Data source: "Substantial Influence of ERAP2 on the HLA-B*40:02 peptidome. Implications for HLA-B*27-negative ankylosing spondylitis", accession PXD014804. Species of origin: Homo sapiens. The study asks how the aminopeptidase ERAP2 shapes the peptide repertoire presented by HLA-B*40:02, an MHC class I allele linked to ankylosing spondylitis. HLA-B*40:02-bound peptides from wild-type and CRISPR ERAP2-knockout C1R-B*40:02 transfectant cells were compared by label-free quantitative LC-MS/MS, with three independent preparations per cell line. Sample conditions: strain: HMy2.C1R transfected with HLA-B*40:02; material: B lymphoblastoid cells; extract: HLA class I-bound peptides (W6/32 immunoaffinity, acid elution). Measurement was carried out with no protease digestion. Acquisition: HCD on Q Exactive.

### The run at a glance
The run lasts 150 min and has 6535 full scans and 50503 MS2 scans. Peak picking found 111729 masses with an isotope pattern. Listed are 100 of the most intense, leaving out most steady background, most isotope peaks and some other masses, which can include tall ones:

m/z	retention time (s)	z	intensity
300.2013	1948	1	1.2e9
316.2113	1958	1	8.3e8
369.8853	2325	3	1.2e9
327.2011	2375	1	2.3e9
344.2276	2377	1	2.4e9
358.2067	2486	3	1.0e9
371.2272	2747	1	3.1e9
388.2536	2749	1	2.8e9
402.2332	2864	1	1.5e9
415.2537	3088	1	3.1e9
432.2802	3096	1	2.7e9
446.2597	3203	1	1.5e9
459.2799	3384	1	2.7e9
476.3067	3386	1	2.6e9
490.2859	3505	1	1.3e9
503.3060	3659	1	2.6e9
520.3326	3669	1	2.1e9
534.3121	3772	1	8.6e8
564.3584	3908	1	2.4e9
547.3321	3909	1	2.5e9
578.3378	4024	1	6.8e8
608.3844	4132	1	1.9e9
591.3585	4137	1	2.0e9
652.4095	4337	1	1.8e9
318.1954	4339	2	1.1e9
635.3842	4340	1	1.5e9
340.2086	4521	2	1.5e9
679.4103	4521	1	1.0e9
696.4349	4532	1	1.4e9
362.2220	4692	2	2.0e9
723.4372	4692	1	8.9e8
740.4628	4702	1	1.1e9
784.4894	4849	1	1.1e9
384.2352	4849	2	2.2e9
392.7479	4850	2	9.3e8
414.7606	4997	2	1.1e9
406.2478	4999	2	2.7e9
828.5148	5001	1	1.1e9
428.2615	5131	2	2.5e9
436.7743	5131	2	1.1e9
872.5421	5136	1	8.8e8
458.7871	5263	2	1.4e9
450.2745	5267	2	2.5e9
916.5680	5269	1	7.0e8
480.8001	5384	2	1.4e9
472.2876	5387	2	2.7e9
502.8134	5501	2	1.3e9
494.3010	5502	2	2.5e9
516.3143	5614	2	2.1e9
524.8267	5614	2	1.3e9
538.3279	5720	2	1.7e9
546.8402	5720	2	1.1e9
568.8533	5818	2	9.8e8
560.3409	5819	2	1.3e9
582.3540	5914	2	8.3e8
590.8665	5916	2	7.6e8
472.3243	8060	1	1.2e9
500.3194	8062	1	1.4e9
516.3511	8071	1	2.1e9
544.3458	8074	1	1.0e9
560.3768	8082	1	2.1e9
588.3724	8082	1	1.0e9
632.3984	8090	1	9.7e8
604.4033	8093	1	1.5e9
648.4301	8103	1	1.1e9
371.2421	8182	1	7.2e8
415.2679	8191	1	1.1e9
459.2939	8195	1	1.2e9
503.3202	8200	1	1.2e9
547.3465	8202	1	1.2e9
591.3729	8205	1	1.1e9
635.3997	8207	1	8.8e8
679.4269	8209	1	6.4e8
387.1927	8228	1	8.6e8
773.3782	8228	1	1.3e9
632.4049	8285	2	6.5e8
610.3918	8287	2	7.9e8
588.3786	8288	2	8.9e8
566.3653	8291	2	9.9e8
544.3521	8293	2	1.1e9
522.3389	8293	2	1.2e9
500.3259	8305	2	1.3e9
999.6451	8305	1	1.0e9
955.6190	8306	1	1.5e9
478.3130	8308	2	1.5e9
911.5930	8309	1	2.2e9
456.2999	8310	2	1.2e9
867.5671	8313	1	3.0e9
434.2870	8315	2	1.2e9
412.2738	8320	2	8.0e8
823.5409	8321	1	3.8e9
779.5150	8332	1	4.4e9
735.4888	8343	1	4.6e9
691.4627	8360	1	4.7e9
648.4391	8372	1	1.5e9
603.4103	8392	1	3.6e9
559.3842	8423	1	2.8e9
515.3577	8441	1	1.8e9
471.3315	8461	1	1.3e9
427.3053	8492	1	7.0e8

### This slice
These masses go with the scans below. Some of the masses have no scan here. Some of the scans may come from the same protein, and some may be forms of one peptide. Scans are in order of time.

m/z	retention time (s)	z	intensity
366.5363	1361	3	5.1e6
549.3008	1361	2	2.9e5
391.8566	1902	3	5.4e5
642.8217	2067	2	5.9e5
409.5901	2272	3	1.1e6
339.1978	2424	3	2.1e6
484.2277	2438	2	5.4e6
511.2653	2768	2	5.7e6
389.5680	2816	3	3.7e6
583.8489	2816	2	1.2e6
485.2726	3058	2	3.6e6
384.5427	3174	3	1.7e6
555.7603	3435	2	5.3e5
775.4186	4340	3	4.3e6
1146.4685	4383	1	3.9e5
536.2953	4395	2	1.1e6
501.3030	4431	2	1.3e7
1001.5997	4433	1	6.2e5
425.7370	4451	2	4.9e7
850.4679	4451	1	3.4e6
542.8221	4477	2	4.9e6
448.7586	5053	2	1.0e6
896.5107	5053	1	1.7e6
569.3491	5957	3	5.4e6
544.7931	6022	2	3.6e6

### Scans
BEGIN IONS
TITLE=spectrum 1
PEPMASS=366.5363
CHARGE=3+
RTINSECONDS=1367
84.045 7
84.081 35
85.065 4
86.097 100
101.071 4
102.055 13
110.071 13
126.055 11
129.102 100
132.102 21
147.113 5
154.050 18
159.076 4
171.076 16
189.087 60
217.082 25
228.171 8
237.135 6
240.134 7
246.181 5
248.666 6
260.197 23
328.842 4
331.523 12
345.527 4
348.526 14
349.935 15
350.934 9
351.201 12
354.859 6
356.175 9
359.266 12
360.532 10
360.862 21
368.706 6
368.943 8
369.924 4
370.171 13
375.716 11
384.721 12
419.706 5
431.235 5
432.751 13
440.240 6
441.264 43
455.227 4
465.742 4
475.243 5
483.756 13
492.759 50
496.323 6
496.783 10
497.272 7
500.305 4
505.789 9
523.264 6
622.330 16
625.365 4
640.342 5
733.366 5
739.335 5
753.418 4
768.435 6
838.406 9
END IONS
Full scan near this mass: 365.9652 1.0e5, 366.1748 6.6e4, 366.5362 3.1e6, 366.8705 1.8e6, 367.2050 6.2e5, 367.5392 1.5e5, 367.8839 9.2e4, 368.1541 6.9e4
Peak identities: 86.097 -> immonium L/I; 189.087 -> a_2; 441.264 -> y_7++; 84.081 -> immonium K-NH3; 217.082 -> b_2; 260.197 -> y_2; 132.102 -> y_1; 360.862 -> precursor-NH3+++; 483.756 -> b_8++; 110.071 -> immonium H; 370.171 -> b_6++; 102.055 -> immonium E; 432.751 -> y_7-NH3++; 359.266 -> y_3; 496.783 -> y_8-H2O++; 360.532 -> precursor-H2O+++; 838.406 -> b_7; 505.789 -> y_8++; 228.171 -> internal VK; 84.045 -> immonium E-H2O; 497.272 -> y_8-NH3++; 496.323 -> y_4; 237.135 -> internal HV; 523.264 -> internal KQEH; 368.706 -> y_6-NH3++; 248.666 -> y_4++; 739.335 -> b_6; 475.243 -> b_8-NH3++; 419.706 -> b_7++; 753.418 -> y_6; 625.365 -> y_5; 101.071 -> immonium Q; 455.227 -> b_4-H2O
Sequence: SEKQEHVKL
Probability correct: 0.99
Protein: Dynactin subunit 1 (DCTN1, Q14203)

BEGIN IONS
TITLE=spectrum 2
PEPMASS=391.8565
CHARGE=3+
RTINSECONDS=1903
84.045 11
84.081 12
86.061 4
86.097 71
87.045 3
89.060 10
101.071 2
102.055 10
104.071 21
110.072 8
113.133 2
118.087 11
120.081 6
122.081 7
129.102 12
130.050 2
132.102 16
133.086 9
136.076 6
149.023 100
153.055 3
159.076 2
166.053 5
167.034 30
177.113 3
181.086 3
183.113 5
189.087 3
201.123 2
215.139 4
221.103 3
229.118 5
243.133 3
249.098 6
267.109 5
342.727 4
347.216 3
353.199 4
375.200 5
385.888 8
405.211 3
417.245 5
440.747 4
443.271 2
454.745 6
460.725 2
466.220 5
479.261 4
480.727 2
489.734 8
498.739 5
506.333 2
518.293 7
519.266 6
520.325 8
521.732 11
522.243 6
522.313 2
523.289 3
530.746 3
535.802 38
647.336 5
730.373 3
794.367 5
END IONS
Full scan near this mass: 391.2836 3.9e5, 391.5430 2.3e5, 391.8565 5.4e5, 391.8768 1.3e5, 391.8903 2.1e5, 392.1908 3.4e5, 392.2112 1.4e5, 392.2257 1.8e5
Peak identities: 86.097 -> immonium L/I; 132.102 -> y_1; 521.732 -> b_8++; 84.045 -> immonium E-H2O; 102.055 -> immonium E; 110.072 -> immonium H; 518.293 -> y_4; 417.245 -> y_3; 466.220 -> y_7++; 794.367 -> y_6; 647.336 -> y_5; 215.139 -> a_2; 730.373 -> y_6-CH4SO; 243.133 -> b_2
Sequence: LEHM[Oxidation]ETERL
Probability correct: 0.99
Protein: Centromere-associated protein E (CENPE, Q02224)

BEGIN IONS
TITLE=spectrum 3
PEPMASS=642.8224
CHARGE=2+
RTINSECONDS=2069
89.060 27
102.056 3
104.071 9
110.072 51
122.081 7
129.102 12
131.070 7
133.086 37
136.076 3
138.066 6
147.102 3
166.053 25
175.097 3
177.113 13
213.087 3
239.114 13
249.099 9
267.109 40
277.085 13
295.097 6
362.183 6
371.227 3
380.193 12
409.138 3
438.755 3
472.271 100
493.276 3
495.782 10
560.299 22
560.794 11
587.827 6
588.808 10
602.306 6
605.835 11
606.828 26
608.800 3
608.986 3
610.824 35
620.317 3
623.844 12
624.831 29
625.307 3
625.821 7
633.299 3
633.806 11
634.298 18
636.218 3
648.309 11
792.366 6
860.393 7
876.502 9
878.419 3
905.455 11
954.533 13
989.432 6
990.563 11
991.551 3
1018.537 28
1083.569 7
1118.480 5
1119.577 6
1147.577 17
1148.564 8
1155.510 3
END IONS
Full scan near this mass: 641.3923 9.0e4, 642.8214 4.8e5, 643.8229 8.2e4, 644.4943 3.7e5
Peak identities: 110.072 -> immonium H; 267.109 -> b_2; 610.824 -> precursor-CH4SO++; 1018.537 -> y_8; 166.053 -> y_1; 560.299 -> b_9++; 1147.577 -> y_9; 239.114 -> a_2; 954.533 -> y_8-CH4SO; 277.085 -> y_2-H2O; 380.193 -> b_3; 905.455 -> y_7; 495.782 -> b_8++; 249.099 -> b_2-H2O; 876.502 -> b_7; 295.097 -> y_2; 792.366 -> y_6; 362.183 -> b_3-H2O; 1119.577 -> b_9; 409.138 -> y_3; 493.276 -> b_4; 102.056 -> immonium E; 438.755 -> b_7++
Sequence: HEILRQVNEM[Oxidation]
Probability correct: 0.99
Protein: Protein ERGIC-53 (LMAN1, P49257)
Probably mixed in: REFQSPDEEM[Oxidation], charge 2, m/z 642.26; its peaks: 636.218 -> y_5; 648.309 -> b_5; 860.393 -> b_7; 989.432 -> b_8; 1118.480 -> b_9

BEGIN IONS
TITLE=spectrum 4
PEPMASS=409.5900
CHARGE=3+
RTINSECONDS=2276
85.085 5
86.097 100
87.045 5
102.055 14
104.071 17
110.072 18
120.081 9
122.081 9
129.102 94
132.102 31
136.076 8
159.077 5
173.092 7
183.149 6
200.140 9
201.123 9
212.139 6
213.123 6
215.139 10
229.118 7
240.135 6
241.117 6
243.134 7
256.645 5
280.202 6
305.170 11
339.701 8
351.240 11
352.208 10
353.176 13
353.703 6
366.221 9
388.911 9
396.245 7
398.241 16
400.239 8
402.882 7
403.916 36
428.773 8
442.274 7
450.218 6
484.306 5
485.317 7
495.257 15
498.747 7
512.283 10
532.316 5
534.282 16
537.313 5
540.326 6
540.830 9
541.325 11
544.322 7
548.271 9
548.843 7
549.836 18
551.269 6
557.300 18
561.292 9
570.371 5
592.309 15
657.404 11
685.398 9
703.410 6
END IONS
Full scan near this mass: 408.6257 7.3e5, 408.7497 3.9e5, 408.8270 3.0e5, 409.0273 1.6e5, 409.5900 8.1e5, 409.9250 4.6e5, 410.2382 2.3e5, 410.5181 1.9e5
Peak identities: 86.097 -> immonium L/I; 403.916 -> precursor-NH3+++; 132.102 -> y_1; 549.836 -> y_9++; 102.055 -> immonium E; 657.404 -> y_5; 541.325 -> y_9-NH3++; 540.830 -> y_9-H2O++; 428.773 -> y_7++; 243.134 -> y_2-NH3; 485.317 -> y_8++; 544.322 -> y_4; 241.117 -> b_2-NH3; 213.123 -> b_4-NH3++; 240.135 -> b_2-H2O; 484.306 -> b_8++
Sequence: KEIAKLRQQL
Probability correct: 0.95
Protein: Protein FAM117B (FAM117B, Q6P1L5)

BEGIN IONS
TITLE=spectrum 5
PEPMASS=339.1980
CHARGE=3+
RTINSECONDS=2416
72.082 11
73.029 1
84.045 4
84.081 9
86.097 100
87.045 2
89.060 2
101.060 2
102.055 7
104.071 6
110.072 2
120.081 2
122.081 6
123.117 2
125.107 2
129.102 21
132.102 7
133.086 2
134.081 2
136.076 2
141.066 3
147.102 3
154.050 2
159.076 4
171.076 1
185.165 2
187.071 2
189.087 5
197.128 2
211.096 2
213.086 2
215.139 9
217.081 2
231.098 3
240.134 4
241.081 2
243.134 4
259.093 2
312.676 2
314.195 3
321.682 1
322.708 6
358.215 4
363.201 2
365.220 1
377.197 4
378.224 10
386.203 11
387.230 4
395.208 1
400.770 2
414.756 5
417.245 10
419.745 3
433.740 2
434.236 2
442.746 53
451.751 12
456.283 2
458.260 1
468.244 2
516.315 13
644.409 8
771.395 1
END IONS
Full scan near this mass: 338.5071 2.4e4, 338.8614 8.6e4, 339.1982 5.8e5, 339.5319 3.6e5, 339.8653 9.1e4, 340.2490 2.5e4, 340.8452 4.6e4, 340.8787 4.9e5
Peak identities: 86.097 -> immonium L/I; 442.746 -> b_7++; 516.315 -> y_4; 451.751 -> y_7++; 72.082 -> immonium V; 378.224 -> b_6++; 417.245 -> y_3; 215.139 -> a_2; 84.081 -> immonium K-NH3; 644.409 -> y_5; 102.055 -> immonium E; 132.102 -> y_1; 322.708 -> y_5++; 84.045 -> immonium E-H2O; 243.134 -> b_2; 387.230 -> y_6++; 314.195 -> y_5-NH3++; 231.098 -> internal EE-CO; 433.740 -> b_7-H2O++; 241.081 -> internal EE-H2O; 434.236 -> b_7-NH3++; 259.093 -> internal EE
Sequence: LEEKVREL
Probability correct: 0.99
Protein: Dynactin subunit 1 (DCTN1, Q14203)

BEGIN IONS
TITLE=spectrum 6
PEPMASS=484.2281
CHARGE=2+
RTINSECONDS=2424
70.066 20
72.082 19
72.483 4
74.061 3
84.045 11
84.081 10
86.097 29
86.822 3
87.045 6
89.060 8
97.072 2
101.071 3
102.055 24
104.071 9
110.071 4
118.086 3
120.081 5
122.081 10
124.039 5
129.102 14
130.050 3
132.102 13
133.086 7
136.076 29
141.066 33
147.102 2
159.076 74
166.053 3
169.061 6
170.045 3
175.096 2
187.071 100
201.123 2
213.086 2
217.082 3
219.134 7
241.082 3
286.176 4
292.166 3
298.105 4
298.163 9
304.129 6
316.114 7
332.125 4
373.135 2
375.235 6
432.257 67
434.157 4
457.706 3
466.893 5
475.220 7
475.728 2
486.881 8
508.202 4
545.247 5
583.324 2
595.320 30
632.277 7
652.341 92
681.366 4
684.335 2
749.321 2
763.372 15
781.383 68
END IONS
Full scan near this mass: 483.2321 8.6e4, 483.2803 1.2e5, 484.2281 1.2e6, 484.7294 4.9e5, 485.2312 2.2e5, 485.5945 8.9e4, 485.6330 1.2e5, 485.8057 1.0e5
Peak identities: 187.071 -> b_2; 652.341 -> y_6; 159.076 -> a_2; 781.383 -> y_7; 432.257 -> y_4; 595.320 -> y_5; 86.097 -> immonium L/I; 136.076 -> immonium Y; 102.055 -> immonium E; 763.372 -> y_7-H2O; 132.102 -> y_1; 84.045 -> immonium E-H2O; 298.163 -> y_5++; 316.114 -> b_3; 219.134 -> y_2; 475.220 -> precursor-H2O++; 169.061 -> b_2-H2O; 375.235 -> y_3; 298.105 -> b_3-H2O; 749.321 -> b_7; 201.123 -> y_2-H2O; 373.135 -> b_4
Sequence: GEEGYGRSL
Probability correct: 0.99
Protein: Anaphase-promoting complex subunit 5 (ANAPC5, Q9UJX4)

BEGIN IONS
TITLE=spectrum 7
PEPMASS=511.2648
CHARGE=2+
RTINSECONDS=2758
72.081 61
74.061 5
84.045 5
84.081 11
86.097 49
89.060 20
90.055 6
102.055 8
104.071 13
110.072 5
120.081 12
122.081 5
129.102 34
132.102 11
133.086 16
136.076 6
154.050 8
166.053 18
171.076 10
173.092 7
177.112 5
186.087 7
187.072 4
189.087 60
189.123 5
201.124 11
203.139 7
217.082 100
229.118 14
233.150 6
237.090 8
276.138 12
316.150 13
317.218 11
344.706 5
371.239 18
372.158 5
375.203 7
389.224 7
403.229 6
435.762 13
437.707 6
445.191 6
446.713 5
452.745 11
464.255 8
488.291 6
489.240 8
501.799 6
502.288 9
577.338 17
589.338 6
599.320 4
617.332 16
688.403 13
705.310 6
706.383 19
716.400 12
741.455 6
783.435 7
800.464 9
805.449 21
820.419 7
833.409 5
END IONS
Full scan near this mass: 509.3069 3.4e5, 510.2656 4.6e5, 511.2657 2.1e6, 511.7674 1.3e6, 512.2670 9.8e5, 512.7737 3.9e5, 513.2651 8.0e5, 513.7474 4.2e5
Peak identities: 217.082 -> b_2; 72.081 -> immonium V; 189.087 -> a_2; 86.097 -> immonium L/I; 805.449 -> y_7; 706.383 -> y_6; 577.338 -> y_5; 229.118 -> internal EV; 316.150 -> b_3; 276.138 -> internal M[Oxidation]K; 201.124 -> internal EV-CO; 84.081 -> immonium K-NH3; 317.218 -> y_3; 464.255 -> y_4; 489.240 -> internal VELM[Oxidation]; 102.055 -> immonium E; 389.224 -> internal LM[Oxidation]K; 375.203 -> internal M[Oxidation]KV; 90.055 -> y_1; 445.191 -> b_4; 705.310 -> b_6; 403.229 -> y_7++; 741.455 -> y_7-CH4SO; 488.291 -> internal LM[Oxidation]KV; 189.123 -> y_2; 833.409 -> b_7; 84.045 -> immonium E-H2O
Sequence: SEVELM[Oxidation]KVA
Probability correct: 0.99
Protein: Ornithine decarboxylase (ODC1, P11926)

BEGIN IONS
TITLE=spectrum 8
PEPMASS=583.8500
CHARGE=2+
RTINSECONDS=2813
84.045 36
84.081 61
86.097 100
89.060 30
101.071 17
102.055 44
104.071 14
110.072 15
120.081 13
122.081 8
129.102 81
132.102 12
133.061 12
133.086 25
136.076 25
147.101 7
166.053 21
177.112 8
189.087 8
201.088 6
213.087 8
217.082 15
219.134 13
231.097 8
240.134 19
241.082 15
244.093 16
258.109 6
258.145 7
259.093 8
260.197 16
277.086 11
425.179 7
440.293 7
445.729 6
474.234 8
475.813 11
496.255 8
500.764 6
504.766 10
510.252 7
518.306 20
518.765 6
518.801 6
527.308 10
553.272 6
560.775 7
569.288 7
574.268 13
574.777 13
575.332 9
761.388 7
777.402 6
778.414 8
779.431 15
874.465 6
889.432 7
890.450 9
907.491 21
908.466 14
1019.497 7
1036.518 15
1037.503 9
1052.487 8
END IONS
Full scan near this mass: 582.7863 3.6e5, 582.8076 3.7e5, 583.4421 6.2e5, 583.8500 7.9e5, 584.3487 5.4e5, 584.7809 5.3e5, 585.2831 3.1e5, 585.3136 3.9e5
Peak identities: 86.097 -> immonium L/I; 84.081 -> immonium K-NH3; 102.055 -> immonium E; 84.045 -> immonium E-H2O; 907.491 -> b_8; 518.306 -> b_9++; 101.071 -> immonium Q; 260.197 -> y_2; 110.072 -> immonium H; 217.082 -> b_2; 132.102 -> y_1; 475.813 -> y_8++; 575.332 -> precursor-NH3++; 189.087 -> a_2; 425.179 -> b_4; 440.293 -> y_7++; 553.272 -> b_5
Sequence: SEAHKLLQKL
Probability correct: 0.99
Protein: Anaphase-promoting complex subunit 5 (ANAPC5, Q9UJX4)

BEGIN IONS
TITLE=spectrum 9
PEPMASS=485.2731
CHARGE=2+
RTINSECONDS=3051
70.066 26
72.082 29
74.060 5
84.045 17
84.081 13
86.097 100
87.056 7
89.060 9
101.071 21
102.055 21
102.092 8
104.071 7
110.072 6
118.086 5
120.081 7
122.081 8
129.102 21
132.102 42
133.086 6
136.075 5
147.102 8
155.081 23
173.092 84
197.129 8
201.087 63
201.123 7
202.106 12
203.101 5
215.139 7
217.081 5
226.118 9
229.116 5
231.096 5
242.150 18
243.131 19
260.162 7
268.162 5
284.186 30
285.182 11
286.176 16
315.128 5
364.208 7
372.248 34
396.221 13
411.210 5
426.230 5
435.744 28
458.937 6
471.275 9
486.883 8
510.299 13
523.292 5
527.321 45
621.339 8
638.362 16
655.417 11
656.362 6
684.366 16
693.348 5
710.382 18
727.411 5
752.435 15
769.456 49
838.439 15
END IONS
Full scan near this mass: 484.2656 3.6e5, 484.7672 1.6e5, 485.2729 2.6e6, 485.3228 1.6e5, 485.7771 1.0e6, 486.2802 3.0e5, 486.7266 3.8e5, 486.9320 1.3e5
Peak identities: 86.097 -> immonium L/I; 173.092 -> a_2; 201.087 -> b_2; 769.456 -> y_7; 527.321 -> y_5; 132.102 -> y_1; 70.066 -> immonium P; 155.081 -> internal PG; 102.055 -> immonium E; 101.071 -> immonium Q; 243.131 -> y_2-NH3; 710.382 -> b_7; 242.150 -> y_2-H2O; 84.045 -> immonium E-H2O; 838.439 -> b_8; 752.435 -> y_7-NH3; 84.081 -> immonium K-NH3; 510.299 -> y_5-NH3; 655.417 -> y_6; 260.162 -> y_2; 87.056 -> immonium N; 411.210 -> b_8-NH3++; 315.128 -> b_3; 693.348 -> b_7-NH3
Sequence: AENKPGLQI
Probability correct: 0.99
Protein: Exonuclease 1 (EXO1, Q9UQ84)

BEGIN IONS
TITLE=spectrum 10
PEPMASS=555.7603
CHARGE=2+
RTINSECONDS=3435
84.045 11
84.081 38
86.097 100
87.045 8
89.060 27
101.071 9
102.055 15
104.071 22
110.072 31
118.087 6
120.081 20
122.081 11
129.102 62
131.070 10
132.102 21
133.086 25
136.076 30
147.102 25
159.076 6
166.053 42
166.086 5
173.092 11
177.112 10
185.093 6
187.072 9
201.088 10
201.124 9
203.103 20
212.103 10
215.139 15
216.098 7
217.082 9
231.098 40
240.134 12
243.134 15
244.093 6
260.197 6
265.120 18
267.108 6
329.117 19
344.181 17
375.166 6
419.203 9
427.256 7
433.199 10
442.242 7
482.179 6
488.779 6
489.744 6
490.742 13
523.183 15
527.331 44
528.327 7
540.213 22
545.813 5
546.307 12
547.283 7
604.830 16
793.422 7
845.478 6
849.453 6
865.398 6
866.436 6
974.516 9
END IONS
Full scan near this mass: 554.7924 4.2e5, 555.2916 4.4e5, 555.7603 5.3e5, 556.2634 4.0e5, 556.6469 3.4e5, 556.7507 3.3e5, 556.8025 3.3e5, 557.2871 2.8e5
Peak identities: 86.097 -> immonium L/I; 166.053 -> y_1; 231.098 -> b_2; 136.076 -> immonium Y; 540.213 -> y_4; 203.103 -> a_2; 329.117 -> y_2; 265.120 -> y_2-CH4SO; 344.181 -> b_3; 102.055 -> immonium E; 523.183 -> y_4-NH3; 84.045 -> immonium E-H2O; 375.166 -> internal PNY
Sequence: TEIINPNYM[Oxidation]
Probability correct: 0.99
Protein: Phosphatidylinositol 3,4,5-trisphosphate 5-phosphatase 1 (INPP5D, Q92835)

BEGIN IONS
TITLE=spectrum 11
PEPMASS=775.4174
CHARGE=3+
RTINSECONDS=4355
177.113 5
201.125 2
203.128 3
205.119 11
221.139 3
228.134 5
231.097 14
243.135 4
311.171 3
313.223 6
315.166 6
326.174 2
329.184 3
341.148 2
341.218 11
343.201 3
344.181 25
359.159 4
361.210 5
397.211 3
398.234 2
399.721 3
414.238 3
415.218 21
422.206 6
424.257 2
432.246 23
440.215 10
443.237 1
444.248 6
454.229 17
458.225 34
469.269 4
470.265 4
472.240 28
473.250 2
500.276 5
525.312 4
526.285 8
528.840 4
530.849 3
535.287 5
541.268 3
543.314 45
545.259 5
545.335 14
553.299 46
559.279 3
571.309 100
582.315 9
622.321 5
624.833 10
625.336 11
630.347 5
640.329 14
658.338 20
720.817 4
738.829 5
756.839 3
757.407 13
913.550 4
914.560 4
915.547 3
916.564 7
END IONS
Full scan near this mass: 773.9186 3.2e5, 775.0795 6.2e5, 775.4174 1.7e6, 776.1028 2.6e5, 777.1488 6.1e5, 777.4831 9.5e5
Peak identities: none made
Sequence: unknown

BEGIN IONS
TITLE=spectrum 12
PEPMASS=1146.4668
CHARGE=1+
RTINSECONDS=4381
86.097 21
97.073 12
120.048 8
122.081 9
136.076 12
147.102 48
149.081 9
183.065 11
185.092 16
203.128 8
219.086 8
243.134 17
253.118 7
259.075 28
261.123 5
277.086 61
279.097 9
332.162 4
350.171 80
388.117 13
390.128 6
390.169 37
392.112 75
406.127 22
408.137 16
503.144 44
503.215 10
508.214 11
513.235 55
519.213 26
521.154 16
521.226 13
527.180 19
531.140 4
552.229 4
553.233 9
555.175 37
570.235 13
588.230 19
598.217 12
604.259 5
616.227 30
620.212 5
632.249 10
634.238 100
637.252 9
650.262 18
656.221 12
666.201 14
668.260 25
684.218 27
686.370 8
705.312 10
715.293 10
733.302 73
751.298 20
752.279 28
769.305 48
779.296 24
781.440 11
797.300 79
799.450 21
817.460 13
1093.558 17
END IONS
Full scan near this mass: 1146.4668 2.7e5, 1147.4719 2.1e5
Peak identities: 634.238 -> b_5; 350.171 -> y_3; 797.300 -> b_6; 392.112 -> internal M[Oxidation]ED; 733.302 -> b_6-CH4SO; 513.235 -> y_4; 769.305 -> a_6; 555.175 -> internal M[Oxidation]EDY; 390.169 -> b_3; 616.227 -> b_5-H2O; 519.213 -> b_4; 779.296 -> b_6-H2O; 406.127 -> internal EM[Oxidation]E; 86.097 -> immonium L/I; 243.134 -> b_2; 408.137 -> internal EDY; 521.154 -> internal EM[Oxidation]ED; 388.117 -> internal EM[Oxidation]E-H2O; 136.076 -> immonium Y; 253.118 -> y_2; 390.128 -> internal EDY-H2O; 332.162 -> y_3-H2O
Sequence: LEM[Oxidation]EDYPSF
Probability correct: 0.99
Protein: Protein AATF (AATF, Q9NY61)

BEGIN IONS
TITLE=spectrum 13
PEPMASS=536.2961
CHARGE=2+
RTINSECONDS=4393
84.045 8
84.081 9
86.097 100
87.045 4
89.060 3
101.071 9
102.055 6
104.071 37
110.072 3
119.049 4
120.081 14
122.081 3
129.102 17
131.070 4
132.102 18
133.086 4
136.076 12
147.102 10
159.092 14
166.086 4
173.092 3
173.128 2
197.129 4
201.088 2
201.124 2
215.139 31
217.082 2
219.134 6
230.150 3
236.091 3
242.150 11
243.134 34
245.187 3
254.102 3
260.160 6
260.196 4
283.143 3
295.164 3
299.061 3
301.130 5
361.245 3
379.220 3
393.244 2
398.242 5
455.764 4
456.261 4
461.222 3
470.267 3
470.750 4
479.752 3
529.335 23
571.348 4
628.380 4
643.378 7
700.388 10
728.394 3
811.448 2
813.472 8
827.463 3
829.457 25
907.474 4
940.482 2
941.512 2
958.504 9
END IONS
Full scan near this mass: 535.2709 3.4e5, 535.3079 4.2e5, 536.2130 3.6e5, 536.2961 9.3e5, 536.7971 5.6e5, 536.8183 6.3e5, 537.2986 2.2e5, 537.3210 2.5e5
Peak identities: 86.097 -> immonium L/I; 243.134 -> b_2; 215.139 -> a_2; 829.457 -> y_7; 529.335 -> y_5; 132.102 -> y_1; 159.092 -> immonium W; 958.504 -> y_8; 84.081 -> immonium K-NH3; 84.045 -> immonium E-H2O; 643.378 -> y_6; 102.055 -> immonium E; 301.130 -> internal WN; 398.242 -> internal PATK; 260.196 -> y_2; 470.750 -> b_8++; 361.245 -> y_3; 479.752 -> y_8++; 230.150 -> internal TK; 173.092 -> internal AT; 940.482 -> b_8; 811.448 -> y_7-H2O
Sequence: IEWNPATKL
Probability correct: 0.99
Protein: Centromere-associated protein E (CENPE, Q02224)

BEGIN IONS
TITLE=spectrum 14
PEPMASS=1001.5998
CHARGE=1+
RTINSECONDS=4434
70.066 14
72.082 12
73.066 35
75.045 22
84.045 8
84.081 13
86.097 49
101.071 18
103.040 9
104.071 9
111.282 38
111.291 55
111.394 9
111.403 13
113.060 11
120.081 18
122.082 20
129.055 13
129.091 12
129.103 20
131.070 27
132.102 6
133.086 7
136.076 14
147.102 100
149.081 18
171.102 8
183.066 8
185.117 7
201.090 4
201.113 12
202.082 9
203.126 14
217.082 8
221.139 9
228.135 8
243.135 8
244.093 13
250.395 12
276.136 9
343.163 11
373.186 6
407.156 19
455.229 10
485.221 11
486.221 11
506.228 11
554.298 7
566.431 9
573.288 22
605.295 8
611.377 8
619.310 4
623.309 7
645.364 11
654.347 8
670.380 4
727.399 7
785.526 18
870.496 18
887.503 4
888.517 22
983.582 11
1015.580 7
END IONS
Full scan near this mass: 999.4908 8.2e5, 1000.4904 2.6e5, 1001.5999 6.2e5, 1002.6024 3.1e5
Peak identities: 86.097 -> immonium L/I; 785.526 -> y_7; 72.082 -> immonium V; 983.582 -> precursor-H2O; 455.229 -> b_4-NH3; 84.045 -> immonium E-H2O; 217.082 -> b_2; 554.298 -> b_5-NH3; 132.102 -> y_1; 373.186 -> b_3
Sequence: SERVVSVLL
Probability correct: 0.90
Protein: Succinate dehydrogenase [ubiquinone] cytochrome b small subunit, mitochondrial (SDHD, O14521)

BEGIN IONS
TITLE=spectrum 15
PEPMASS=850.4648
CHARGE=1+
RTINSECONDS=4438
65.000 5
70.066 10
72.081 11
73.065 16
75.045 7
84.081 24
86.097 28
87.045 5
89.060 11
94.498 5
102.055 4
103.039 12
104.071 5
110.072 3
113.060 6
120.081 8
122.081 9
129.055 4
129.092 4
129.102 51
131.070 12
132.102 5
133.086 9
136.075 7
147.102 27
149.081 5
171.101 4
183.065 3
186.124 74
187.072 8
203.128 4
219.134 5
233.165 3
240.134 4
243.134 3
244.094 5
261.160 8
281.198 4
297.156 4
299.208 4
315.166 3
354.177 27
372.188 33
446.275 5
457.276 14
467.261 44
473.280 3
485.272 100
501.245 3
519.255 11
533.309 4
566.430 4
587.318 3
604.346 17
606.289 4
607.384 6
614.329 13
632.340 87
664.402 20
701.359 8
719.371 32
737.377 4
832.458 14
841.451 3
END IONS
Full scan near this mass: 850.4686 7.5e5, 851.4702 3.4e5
Peak identities: 485.272 -> b_5; 632.340 -> b_6; 186.124 -> internal GK; 467.261 -> b_5-H2O; 372.188 -> b_4; 719.371 -> b_7; 86.097 -> immonium L/I; 354.177 -> b_4-H2O; 84.081 -> immonium K-NH3; 664.402 -> y_6; 604.346 -> a_6; 457.276 -> a_5; 832.458 -> precursor-H2O; 614.329 -> b_6-H2O; 701.359 -> b_7-H2O; 261.160 -> internal LF; 187.072 -> b_2; 120.081 -> immonium F; 607.384 -> y_5; 132.102 -> y_1; 219.134 -> y_2; 446.275 -> internal GKLF; 244.094 -> b_3; 299.208 -> internal GKL; 297.156 -> internal EGK-H2O; 102.055 -> immonium E; 233.165 -> internal LF-CO; 315.166 -> internal EGK
Sequence: GEGKLFSL
Probability correct: 0.99
Protein: Replication protein A 70 kDa DNA-binding subunit (RPA1, P27694)

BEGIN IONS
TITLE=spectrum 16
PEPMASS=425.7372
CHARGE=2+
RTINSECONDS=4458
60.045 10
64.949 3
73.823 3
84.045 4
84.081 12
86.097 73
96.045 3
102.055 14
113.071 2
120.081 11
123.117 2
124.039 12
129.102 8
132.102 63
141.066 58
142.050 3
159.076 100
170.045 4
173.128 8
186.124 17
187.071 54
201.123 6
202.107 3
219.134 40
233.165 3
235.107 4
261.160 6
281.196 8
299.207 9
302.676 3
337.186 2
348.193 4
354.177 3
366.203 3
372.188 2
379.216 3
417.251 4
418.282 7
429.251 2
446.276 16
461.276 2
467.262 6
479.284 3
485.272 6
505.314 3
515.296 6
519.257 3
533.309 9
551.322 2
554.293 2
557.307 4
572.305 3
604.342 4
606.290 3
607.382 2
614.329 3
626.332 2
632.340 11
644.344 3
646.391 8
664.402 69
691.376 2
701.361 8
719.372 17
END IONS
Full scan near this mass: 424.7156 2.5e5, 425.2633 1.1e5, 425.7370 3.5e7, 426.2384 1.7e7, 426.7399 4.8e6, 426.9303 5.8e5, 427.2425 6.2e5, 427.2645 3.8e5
The same neutral mass as scan 15, at another charge and at about the same time. Recurring here: scan 15's b_4, b_5, b_6, b_7, y_1, y_2, y_5 and y_6.
Peak identities: 159.076 -> a_2; 86.097 -> immonium L/I; 664.402 -> y_6; 132.102 -> y_1; 187.071 -> b_2; 219.134 -> y_2; 719.372 -> b_7; 186.124 -> internal GK; 446.276 -> internal GKLF; 102.055 -> immonium E; 84.081 -> immonium K-NH3; 632.340 -> b_6; 120.081 -> immonium F; 60.045 -> immonium S; 299.207 -> internal GKL; 701.361 -> b_7-H2O; 646.391 -> y_6-H2O; 201.123 -> y_2-H2O; 261.160 -> internal LF; 485.272 -> b_5; 467.262 -> b_5-H2O; 84.045 -> immonium E-H2O; 235.107 -> internal FS; 348.193 -> y_3-H2O; 604.342 -> a_6; 479.284 -> y_4; 366.203 -> y_3; 233.165 -> internal LF-CO; 354.177 -> b_4-H2O; 614.329 -> b_6-H2O; 607.382 -> y_5; 691.376 -> a_7; 372.188 -> b_4; 461.276 -> y_4-H2O
Sequence: GEGKLFSL
Probability correct: 0.99
Protein: Replication protein A 70 kDa DNA-binding subunit (RPA1, P27694)

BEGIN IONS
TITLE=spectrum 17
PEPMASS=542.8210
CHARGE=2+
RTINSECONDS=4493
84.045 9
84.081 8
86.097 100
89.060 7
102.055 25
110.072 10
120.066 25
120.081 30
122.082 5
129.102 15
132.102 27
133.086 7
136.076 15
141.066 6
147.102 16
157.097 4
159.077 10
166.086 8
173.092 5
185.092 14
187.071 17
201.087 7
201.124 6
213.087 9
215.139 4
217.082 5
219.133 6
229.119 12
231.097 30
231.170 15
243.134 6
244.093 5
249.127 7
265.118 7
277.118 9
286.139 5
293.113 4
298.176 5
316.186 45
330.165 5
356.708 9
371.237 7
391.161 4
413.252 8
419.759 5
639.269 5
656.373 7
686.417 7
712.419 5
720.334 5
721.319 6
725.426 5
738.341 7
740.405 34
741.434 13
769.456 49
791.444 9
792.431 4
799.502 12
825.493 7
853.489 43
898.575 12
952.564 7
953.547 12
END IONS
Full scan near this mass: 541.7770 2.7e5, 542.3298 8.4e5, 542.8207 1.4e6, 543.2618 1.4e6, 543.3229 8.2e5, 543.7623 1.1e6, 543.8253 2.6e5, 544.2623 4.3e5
Peak identities: 86.097 -> immonium L/I; 769.456 -> b_7; 316.186 -> y_3; 132.102 -> y_1; 102.055 -> immonium E; 187.071 -> b_2; 953.547 -> b_9; 799.502 -> y_7; 898.575 -> y_8; 159.077 -> a_2; 84.045 -> immonium E-H2O; 686.417 -> y_6; 371.237 -> internal IRT; 656.373 -> b_6; 219.133 -> y_2; 201.124 -> y_2-H2O; 298.176 -> y_3-H2O; 286.139 -> b_3
Sequence: GEVIRTLPSL
Probability correct: 0.99
Protein: Phosphatidylinositol 3,4,5-trisphosphate 5-phosphatase 1 (INPP5D, Q92835)

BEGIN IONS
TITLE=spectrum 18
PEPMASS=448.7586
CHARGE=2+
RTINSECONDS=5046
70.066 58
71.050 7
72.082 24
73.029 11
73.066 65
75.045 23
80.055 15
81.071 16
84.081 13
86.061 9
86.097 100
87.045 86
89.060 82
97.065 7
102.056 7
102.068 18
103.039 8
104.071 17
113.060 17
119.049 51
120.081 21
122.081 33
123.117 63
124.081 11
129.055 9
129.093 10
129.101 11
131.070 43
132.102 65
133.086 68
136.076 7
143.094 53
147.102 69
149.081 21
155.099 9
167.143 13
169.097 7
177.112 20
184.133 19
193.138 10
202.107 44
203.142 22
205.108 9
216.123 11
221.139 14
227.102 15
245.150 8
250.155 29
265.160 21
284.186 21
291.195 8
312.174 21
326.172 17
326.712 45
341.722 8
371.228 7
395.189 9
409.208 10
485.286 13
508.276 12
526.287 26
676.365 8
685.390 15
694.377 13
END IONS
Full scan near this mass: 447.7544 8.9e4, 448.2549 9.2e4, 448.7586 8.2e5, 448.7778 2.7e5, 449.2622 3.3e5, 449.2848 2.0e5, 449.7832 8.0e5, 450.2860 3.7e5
Peak identities: 86.097 -> immonium L/I; 132.102 -> y_1; 70.066 -> immonium P; 526.287 -> b_5; 72.082 -> immonium V; 203.142 -> y_2; 326.172 -> b_3; 227.102 -> b_2; 694.377 -> b_7; 508.276 -> b_5-H2O; 395.189 -> b_4-H2O; 676.365 -> b_7-H2O; 102.056 -> immonium E; 371.228 -> y_4
Sequence: PEVSLPAAL
Probability correct: 0.98
Protein: Immediate early response gene 2 protein (IER2, Q9BTL4)

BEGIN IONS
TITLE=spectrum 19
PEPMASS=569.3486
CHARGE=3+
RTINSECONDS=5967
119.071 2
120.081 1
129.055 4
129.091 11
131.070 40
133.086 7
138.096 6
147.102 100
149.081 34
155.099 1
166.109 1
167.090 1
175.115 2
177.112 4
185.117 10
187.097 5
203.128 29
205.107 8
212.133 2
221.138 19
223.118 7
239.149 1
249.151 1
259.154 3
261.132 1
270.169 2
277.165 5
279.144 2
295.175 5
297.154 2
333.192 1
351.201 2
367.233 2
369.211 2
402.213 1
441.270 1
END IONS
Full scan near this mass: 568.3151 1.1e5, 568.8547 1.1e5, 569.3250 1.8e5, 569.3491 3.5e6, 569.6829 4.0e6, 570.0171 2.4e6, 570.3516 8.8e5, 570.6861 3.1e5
Peak identities: none made
Sequence: unassigned

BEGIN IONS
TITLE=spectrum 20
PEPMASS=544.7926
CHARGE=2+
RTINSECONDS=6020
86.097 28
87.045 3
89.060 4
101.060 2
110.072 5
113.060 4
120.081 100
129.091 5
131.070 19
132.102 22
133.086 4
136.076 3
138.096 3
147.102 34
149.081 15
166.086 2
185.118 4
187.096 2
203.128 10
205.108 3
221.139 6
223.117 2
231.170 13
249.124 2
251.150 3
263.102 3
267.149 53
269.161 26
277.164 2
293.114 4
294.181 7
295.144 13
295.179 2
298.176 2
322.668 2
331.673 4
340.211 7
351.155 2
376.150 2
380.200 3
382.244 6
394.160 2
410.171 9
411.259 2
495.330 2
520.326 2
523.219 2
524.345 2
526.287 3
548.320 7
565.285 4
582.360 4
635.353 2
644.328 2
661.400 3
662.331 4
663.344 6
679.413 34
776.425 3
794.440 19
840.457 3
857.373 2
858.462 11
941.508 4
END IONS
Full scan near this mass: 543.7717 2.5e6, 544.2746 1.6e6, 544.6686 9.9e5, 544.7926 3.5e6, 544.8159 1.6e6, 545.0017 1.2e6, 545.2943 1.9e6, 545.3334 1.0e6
Peak identities: 120.081 -> immonium F; 267.149 -> a_2; 679.413 -> y_6; 86.097 -> immonium L/I; 269.161 -> y_2; 132.102 -> y_1; 794.440 -> y_7; 295.144 -> b_2; 410.171 -> b_3; 548.320 -> internal PSLLH; 340.211 -> y_6++; 382.244 -> y_3; 110.072 -> immonium H; 941.508 -> y_8; 582.360 -> y_5; 251.150 -> y_2-H2O; 661.400 -> y_6-H2O; 263.102 -> internal FD; 776.425 -> y_7-H2O; 495.330 -> y_4; 298.176 -> internal PSL; 411.259 -> internal PSLL
Sequence: FFDPSLLHL
Probability correct: 0.99
Protein: GPI-anchor transamidase component PIGS (PIGS, Q96S52)

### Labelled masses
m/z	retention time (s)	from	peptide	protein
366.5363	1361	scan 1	SEKQEHVKL	DCTN1
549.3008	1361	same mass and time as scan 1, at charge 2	SEKQEHVKL	DCTN1
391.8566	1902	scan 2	LEHM[Oxidation]ETERL	CENPE
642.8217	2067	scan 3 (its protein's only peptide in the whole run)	HEILRQVNEM[Oxidation]	LMAN1 (rests on one peptide)
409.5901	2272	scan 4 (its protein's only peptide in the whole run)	KEIAKLRQQL	FAM117B (rests on one peptide)
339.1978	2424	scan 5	LEEKVREL	DCTN1
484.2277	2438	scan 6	GEEGYGRSL	ANAPC5
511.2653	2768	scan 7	SEVELM[Oxidation]KVA	ODC1
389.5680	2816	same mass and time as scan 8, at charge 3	SEAHKLLQKL	ANAPC5
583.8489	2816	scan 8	SEAHKLLQKL	ANAPC5
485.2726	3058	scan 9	AENKPGLQI	EXO1
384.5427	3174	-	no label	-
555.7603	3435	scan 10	TEIINPNYM[Oxidation]	INPP5D
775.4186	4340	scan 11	no label	-
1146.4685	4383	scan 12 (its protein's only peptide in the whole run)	LEM[Oxidation]EDYPSF	AATF (rests on one peptide)
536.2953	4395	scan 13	IEWNPATKL	CENPE
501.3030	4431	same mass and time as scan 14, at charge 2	SERVVSVLL	SDHD
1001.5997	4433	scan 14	SERVVSVLL	SDHD
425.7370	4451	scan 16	GEGKLFSL	RPA1
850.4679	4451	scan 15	GEGKLFSL	RPA1
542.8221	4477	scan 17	GEVIRTLPSL	INPP5D
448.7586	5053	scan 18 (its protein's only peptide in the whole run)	PEVSLPAAL	IER2 (rests on one peptide)
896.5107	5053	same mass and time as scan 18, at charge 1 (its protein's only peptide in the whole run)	PEVSLPAAL	IER2 (rests on one peptide)
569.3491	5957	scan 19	no label	-
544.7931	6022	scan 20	FFDPSLLHL	PIGS

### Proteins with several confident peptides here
- Scans 1 and 5: 2 peptides of Dynactin subunit 1 (DCTN1, Q14203). These scans cover residues 383-391 and 450-457 of its 1278 residues.
- Scans 2 and 13: 2 peptides of Centromere-associated protein E (CENPE, Q02224). These scans cover residues 482-490 and 1174-1182 of its 2701 residues.
- Scans 6 and 8: 2 peptides of Anaphase-promoting complex subunit 5 (ANAPC5, Q9UJX4). These scans cover residues 292-300 and 558-567 of its 755 residues.
- Scans 10 and 17: 2 peptides of Phosphatidylinositol 3,4,5-trisphosphate 5-phosphatase 1 (INPP5D, Q92835). These scans cover residues 222-231 and 908-916 of its 1189 residues.